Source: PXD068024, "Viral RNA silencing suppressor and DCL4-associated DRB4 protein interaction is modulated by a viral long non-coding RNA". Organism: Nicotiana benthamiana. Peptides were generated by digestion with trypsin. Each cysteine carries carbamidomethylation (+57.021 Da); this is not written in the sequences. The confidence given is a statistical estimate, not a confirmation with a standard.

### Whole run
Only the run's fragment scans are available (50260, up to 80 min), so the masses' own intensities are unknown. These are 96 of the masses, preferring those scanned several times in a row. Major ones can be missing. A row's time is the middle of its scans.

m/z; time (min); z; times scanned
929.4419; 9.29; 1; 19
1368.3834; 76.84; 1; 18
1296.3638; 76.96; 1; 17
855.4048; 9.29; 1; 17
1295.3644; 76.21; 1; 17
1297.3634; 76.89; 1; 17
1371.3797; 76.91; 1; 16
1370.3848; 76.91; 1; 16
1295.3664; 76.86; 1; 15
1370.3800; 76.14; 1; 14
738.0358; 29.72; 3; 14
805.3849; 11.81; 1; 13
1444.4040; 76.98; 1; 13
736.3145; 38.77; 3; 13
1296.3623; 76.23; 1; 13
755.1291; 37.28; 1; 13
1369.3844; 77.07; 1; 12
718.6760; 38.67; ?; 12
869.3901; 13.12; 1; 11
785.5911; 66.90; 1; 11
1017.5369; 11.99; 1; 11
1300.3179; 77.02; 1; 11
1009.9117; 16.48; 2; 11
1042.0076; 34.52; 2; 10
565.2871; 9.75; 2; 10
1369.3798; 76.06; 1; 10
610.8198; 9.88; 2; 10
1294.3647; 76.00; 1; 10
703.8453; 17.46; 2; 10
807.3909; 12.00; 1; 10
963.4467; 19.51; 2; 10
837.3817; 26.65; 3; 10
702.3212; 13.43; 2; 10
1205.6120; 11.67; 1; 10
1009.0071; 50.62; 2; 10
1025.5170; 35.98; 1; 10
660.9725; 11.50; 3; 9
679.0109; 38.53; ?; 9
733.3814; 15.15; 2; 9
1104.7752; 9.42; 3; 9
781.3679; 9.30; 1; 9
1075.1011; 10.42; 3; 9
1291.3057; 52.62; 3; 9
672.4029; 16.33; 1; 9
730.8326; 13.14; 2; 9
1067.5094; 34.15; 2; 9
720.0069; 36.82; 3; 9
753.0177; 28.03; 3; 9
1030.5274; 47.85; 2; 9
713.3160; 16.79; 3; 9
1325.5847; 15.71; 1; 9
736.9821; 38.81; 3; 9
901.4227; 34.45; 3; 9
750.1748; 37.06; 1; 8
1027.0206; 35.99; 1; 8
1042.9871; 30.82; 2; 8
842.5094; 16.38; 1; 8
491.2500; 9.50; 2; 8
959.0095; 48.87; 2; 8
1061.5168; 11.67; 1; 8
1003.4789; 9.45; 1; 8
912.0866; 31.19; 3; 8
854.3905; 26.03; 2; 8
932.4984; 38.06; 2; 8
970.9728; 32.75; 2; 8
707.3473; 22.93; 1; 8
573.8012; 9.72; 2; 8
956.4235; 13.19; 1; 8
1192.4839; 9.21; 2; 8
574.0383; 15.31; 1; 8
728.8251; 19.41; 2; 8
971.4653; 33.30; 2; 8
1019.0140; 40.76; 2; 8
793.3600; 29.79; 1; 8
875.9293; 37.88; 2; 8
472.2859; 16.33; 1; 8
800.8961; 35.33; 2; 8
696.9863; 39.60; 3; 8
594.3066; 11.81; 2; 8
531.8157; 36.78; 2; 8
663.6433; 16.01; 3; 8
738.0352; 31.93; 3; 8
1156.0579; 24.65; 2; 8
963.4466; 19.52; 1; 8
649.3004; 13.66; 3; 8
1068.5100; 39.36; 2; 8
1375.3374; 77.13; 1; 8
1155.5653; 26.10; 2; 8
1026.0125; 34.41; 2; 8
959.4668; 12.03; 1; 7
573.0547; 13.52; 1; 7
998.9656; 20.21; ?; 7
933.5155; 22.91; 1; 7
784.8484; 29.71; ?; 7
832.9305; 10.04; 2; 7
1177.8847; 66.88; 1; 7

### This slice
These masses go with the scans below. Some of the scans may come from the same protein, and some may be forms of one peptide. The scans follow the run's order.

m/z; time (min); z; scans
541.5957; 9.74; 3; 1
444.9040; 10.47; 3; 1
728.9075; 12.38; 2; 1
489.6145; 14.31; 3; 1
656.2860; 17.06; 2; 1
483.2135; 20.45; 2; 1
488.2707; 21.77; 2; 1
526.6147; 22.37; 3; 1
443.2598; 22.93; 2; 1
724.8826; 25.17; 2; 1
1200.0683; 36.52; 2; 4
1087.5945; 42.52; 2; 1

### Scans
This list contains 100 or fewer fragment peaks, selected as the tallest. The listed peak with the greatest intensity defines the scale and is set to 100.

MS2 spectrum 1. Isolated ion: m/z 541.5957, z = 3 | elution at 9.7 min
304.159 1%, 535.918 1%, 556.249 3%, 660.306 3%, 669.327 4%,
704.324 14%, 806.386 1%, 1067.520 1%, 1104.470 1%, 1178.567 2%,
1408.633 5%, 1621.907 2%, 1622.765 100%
Best match: SKGGDVSWHIHDER
Confidence: 0.90
Next best: none in contention
Fragment assignments: y2 at 304.159, p-NH3+++ at 535.918, y4 at 556.249, b12++ at 660.306, y5 at 669.327, y12++ at 704.324, y6 at 806.386, b10 at 1067.520, y9 at 1178.567, p at 1622.765

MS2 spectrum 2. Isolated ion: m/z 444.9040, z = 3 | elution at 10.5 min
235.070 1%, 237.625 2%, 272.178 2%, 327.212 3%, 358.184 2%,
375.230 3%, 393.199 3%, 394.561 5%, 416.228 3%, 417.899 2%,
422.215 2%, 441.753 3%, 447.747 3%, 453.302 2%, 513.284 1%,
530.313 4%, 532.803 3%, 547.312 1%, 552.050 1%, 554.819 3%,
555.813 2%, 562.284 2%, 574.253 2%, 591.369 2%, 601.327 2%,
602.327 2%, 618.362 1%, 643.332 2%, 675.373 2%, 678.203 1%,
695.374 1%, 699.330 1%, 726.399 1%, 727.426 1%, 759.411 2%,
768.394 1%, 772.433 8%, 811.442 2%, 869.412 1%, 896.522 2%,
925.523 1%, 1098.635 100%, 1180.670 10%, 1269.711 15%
Best match: SM[Oxidation]GLRPGATASIR
Confidence: 0.99
Next best: none in contention
Fragment assignments: b2 at 235.070, internal GLR at 327.212, b7++ at 358.184, y3 at 375.230, y5 at 547.312, y6-NH3 at 601.327, y6 at 618.362, y7 at 675.373, b8-H2O at 768.394, y8 at 772.433, b9-H2O at 869.412, y11 at 1098.635

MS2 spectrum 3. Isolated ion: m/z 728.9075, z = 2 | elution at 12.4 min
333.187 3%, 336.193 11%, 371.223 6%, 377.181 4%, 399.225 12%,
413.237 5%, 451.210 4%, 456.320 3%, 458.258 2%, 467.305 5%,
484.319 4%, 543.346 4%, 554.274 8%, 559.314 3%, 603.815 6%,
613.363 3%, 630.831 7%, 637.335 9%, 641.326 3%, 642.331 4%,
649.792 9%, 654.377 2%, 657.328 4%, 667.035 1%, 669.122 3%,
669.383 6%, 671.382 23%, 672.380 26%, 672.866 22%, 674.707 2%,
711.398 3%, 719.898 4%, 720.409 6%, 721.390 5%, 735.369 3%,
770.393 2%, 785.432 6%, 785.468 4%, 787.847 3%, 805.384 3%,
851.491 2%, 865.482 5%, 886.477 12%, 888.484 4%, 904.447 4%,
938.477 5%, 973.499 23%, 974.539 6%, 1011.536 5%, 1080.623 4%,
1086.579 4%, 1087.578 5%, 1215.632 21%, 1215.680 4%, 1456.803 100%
Best match: LKELSTNPQLASR
Confidence: 0.99
Next best: none in contention
Fragment assignments: y3 at 333.187, y6++ at 336.193, b3 at 371.223, internal KELS at 458.258, b4 at 484.319, b6-H2O at 654.377, y6 at 671.382, b6 at 672.380, p-H2O++ at 719.898, p-NH3++ at 720.409, y7 at 785.432, b8-H2O at 865.482, y8 at 886.477, y9 at 973.499, b9 at 1011.536, y10 at 1086.579, y11 at 1215.632, p at 1456.803

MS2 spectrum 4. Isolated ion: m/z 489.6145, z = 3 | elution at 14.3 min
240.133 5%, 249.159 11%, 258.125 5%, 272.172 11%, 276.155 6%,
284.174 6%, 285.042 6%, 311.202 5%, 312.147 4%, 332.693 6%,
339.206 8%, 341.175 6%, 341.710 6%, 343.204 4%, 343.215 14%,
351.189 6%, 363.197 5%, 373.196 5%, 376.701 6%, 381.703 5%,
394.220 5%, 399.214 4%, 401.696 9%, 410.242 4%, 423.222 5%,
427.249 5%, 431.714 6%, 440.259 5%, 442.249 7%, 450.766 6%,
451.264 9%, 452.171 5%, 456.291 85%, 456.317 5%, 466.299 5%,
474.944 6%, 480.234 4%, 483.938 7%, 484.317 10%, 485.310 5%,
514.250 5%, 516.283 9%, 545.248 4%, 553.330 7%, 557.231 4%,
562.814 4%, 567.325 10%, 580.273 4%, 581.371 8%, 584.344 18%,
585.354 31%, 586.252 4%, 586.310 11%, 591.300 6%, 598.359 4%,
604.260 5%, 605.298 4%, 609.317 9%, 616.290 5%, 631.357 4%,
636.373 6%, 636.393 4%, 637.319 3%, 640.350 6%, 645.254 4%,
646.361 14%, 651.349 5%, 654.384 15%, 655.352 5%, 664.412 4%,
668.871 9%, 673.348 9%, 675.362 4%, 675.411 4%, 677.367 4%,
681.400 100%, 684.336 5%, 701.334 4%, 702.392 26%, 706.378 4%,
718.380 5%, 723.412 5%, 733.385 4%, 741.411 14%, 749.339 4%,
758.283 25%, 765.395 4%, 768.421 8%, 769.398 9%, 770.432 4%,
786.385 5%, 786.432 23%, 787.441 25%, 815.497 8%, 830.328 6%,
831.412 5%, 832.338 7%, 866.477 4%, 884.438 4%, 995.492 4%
Best match: LKELSTNPQLAPR
Confidence: 0.99
Next best: none in contention
Fragment assignments: y2 at 272.172, y6-NH3++ at 332.693, y3 at 343.204, b8++ at 442.249, y4 at 456.291, a4 at 456.317, b4-H2O at 466.299, p-NH3+++ at 483.938, b4 at 484.317, b5-H2O at 553.330, b10++ at 562.814, y5-NH3 at 567.325, y5 at 584.344, b6-H2O at 654.384, b6-NH3 at 655.352, y12-NH3++ at 668.871, y12++ at 677.367, y6 at 681.400, b7-H2O at 768.421, b7-NH3 at 769.398, b7 at 786.432, b8-NH3 at 866.477

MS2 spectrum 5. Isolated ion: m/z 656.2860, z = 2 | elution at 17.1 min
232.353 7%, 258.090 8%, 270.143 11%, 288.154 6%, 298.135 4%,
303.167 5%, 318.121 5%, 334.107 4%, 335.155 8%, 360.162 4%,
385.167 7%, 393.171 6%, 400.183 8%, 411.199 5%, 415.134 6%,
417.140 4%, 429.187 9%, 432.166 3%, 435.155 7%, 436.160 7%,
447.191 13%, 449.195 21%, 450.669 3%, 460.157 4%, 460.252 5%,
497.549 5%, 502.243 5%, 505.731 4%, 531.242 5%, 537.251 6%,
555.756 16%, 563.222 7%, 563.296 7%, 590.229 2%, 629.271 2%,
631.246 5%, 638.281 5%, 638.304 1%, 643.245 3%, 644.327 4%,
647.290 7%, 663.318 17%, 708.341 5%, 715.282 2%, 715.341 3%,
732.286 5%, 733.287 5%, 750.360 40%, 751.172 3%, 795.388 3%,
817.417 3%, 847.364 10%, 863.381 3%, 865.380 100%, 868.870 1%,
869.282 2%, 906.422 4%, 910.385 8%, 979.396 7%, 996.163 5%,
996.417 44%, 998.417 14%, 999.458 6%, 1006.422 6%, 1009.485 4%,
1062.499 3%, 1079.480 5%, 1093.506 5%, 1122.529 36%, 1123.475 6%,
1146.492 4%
Best match: DSIMDSTINCR
Confidence: 0.99
Next best: none in contention
Fragment assignments: a3 at 288.154, b3-H2O at 298.135, y2-NH3 at 318.121, internal MDS at 334.107, y2 at 335.155, b4-H2O at 429.187, y3-NH3 at 432.166, internal MDST at 435.155, b4 at 447.191, y3 at 449.195, b6-H2O at 631.246, p-H2O++ at 647.290, y5 at 663.318, b7-H2O at 732.286, y6 at 750.360, y7-H2O at 847.364, b8 at 863.381, y7 at 865.380, y8-NH3 at 979.396, y8 at 996.417

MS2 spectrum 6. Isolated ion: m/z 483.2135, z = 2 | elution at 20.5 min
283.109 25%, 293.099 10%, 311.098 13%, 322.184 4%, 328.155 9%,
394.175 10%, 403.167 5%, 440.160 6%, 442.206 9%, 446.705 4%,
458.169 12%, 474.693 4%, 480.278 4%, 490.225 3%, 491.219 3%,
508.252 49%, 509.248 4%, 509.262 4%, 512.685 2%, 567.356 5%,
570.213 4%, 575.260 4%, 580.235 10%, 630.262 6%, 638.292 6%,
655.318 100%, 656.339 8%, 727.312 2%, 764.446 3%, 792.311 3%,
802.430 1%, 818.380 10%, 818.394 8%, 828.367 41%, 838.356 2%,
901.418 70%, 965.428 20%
Best match: M[Oxidation]YFGEFR
Confidence: 0.99
Next best: none in contention
Fragment assignments: a2 at 283.109, b2-H2O at 293.099, y2 at 322.184, b3-CH4SO at 394.175, b3-H2O at 440.160, b3 at 458.169, p-NH3++ at 474.693, y4-NH3 at 491.219, y4 at 508.252, b5-CH4SO at 580.235, y5-NH3 at 638.292, y5 at 655.318, y6 at 818.380

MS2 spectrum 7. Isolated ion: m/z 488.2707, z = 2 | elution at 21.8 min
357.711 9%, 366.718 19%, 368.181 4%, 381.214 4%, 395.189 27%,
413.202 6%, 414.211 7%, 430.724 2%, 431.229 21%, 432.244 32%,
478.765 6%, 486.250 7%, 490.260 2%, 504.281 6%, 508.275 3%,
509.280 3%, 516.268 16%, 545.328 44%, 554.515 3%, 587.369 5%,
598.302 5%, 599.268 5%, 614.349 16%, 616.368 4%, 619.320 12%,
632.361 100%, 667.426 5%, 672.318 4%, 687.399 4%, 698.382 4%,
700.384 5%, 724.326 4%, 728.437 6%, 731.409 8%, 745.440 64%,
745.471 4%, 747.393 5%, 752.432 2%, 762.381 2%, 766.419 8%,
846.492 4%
Best match: ETISLGLDK
Confidence: 0.99
Next best: none in contention
Fragment assignments: b4-H2O at 413.202, y4 at 432.244, y5 at 545.328, y6-H2O at 614.349, y6 at 632.361, y7 at 745.440, y8 at 846.492

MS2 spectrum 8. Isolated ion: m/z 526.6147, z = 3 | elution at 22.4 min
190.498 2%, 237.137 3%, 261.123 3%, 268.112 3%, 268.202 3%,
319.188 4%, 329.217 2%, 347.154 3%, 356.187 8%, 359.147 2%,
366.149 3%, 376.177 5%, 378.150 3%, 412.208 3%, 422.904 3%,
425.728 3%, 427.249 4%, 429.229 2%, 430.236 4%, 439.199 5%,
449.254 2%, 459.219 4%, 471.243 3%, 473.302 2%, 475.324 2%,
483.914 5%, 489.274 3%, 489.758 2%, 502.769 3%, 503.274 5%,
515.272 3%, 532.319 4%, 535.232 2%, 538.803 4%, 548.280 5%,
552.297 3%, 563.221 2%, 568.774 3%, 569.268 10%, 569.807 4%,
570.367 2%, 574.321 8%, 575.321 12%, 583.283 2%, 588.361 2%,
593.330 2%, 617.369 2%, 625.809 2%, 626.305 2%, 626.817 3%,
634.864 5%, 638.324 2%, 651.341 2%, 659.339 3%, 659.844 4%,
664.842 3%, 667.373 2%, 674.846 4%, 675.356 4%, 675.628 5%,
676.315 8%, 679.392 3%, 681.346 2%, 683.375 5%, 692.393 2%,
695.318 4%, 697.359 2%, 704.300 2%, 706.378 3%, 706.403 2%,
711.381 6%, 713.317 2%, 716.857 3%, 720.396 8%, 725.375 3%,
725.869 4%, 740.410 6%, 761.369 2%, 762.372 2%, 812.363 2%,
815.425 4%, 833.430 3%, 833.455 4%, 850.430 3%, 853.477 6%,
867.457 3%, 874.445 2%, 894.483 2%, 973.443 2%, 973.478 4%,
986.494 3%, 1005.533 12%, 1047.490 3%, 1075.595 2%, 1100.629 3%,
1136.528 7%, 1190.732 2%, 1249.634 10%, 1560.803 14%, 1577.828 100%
Best match: KTVLYDFHVVN[Deamidated]GGK
Confidence: 0.95
Next best: none in contention
Fragment assignments: b3 at 329.217, y7++ at 356.187, y4 at 376.177, b7-NH3++ at 425.728, y13+++ at 483.914, b8++ at 502.769, b9++ at 552.297, internal YDFH at 563.221, y10++ at 568.774, y6 at 574.321, b10-NH3++ at 593.330, b11++ at 659.339, b11++ M+1 at 659.844, y12++ at 674.846, a6 at 692.393, y7 at 711.381, y13-NH3++ at 716.857, b6 at 720.396, y13++ at 725.375, b7-NH3 at 850.430, b7 at 867.457, y9 at 973.478, b8-H2O at 986.494, y10 at 1136.528, y11 at 1249.634, p at 1577.828

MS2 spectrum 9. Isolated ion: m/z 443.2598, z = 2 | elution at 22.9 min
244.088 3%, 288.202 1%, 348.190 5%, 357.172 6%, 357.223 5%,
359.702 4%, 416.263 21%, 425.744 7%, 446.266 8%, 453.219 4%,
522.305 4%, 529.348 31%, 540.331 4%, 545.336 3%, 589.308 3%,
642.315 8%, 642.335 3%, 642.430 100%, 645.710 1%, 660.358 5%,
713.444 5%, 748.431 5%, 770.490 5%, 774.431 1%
Best match: DQLLQLR
Confidence: 0.99
Next best: none in contention
Fragment assignments: b2 at 244.088, y2 at 288.202, b3 at 357.172, y3 at 416.263, y4 at 529.348, y5 at 642.430, y6 at 770.490

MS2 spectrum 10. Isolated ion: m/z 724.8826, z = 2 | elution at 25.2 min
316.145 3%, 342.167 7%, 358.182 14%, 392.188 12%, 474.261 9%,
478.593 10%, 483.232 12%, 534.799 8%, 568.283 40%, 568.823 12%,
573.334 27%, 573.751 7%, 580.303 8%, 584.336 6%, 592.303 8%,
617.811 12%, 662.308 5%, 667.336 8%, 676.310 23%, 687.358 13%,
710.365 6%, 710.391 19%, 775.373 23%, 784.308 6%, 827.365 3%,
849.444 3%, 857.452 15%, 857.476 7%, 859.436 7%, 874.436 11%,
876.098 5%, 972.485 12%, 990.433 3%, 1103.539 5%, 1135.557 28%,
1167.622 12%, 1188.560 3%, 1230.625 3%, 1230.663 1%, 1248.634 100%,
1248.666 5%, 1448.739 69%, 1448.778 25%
Best match: TVLYDFHVVNGGK
Confidence: 0.99
Next best: none in contention
Fragment assignments: y5 at 474.261, y10++ at 568.283, y6 at 573.334, b5 at 592.303, y7 at 710.391, y8 at 857.452, y9 at 972.485, y10 at 1135.557, y11-H2O at 1230.625, y11 at 1248.634

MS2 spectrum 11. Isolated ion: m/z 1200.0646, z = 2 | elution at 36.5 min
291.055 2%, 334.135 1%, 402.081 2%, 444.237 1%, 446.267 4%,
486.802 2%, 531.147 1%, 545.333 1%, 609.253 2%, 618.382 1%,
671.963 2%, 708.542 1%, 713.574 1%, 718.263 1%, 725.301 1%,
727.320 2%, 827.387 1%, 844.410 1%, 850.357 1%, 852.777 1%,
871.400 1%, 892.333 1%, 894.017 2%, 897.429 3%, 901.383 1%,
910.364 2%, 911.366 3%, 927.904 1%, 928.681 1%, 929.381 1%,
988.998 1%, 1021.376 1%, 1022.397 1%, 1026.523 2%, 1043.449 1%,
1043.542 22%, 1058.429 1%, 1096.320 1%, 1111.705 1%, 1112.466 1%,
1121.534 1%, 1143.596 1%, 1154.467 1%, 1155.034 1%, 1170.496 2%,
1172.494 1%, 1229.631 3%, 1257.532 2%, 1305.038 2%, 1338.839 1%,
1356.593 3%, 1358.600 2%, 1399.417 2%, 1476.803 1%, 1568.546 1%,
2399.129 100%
Best match: TGYTGEDGFEISVPSENAVDLAK
Confidence: 0.90
Next best: none in contention
Fragment assignments: y4 at 446.267, y5 at 545.333, b6 at 609.253, b9-H2O at 910.364, y10-NH3 at 1026.523, y10 at 1043.542, b11 at 1170.496, y12 at 1229.631, b12 at 1257.532, b13 at 1356.593, p at 2399.129

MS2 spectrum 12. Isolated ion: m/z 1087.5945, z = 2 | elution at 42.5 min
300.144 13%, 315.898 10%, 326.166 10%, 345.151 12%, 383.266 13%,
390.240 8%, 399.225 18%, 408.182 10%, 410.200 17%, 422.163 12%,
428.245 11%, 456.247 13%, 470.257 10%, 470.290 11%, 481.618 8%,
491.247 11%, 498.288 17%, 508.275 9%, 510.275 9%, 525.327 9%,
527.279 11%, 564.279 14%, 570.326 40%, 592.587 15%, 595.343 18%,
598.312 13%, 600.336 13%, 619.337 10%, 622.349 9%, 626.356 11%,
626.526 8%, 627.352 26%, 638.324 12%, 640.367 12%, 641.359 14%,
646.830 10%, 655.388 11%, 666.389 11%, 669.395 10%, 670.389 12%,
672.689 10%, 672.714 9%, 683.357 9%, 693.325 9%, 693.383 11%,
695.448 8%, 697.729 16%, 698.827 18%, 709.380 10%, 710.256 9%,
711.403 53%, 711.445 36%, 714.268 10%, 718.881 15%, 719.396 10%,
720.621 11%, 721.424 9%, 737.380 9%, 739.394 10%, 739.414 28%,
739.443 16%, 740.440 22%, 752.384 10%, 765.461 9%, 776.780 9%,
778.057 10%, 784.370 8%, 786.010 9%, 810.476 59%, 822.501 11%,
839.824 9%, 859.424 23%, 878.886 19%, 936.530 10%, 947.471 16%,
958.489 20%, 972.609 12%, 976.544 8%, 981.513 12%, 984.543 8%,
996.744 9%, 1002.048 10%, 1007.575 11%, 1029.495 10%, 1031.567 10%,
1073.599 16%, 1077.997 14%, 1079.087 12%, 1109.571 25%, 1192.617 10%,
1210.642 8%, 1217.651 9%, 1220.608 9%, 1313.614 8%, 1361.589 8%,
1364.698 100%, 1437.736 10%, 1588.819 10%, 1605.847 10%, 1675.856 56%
Best match: VIADVAGLAPGTGTLTVFTNEK
Confidence: 0.99
Next best: none in contention
Fragment assignments: b4 at 399.225, y4 at 491.247, b5 at 498.288, b7 at 626.356, y5 at 638.324, y14-H2O++ at 709.380, a8 at 711.445, b8-H2O at 721.424, y6 at 737.380, b8 at 739.443, b9 at 810.476, y20++ at 981.513, p-NH3++ at 1079.087, y10 at 1109.571, y11-H2O at 1192.617, y11 at 1210.642, y13 at 1364.698, y16-NH3 at 1588.819, y16 at 1605.847

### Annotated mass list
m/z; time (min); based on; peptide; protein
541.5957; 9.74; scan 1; SKGGDVSWHIHDER; Aminomethyltransferase (A0A1U7X8P5)
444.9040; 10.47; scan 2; SM[Oxidation]GLRPGATASIR; Eukaryotic translation initiation factor isoform X1 (A0A1S4B661)
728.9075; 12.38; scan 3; LKELSTNPQLASR; Eukaryotic translation initiation factor isoform X1 (A0A1S4B661)
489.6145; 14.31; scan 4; LKELSTNPQLAPR; a variant or close relative of Eukaryotic translation initiation factor isoform X1 (A0A1S4B661)
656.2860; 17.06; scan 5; DSIMDSTINCR; Aminomethyltransferase (A0A1U7X8P5)
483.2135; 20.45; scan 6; M[Oxidation]YFGEFR; Aminomethyltransferase (A0A1U7X8P5)
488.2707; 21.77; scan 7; ETISLGLDK; Eukaryotic translation initiation factor isoform X1 (A0A1S4B661)
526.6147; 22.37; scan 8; KTVLYDFHVVN[Deamidated]GGK; Aminomethyltransferase (A0A1U7X8P5)
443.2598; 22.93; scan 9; DQLLQLR; Eukaryotic translation initiation factor isoform X1 (A0A1S4B661)
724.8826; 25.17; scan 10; TVLYDFHVVNGGK; Aminomethyltransferase (A0A1U7X8P5)
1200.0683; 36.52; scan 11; TGYTGEDGFEISVPSENAVDLAK; Aminomethyltransferase (A0A1U7X8P5)
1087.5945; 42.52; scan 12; VIADVAGLAPGTGTLTVFTNEK; Aminomethyltransferase (A0A1U7X8P5)

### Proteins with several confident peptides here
- Scans 1, 5, 6, 8, 10, 11 and 12: 7 peptides of Aminomethyltransferase (LOC104231511, A0A1U7X8P5, Nicotiana sylvestris). These scans cover residues 37-50, 65-75, 104-125, 167-180, 205-211 and 225-247 of its 406 residues.
- Scans 2, 3, 4, 7 and 9: 5 peptides of Eukaryotic translation initiation factor isoform X1 (LOC107804862, A0A1S4B661, Nicotiana tabacum) or of its close relatives.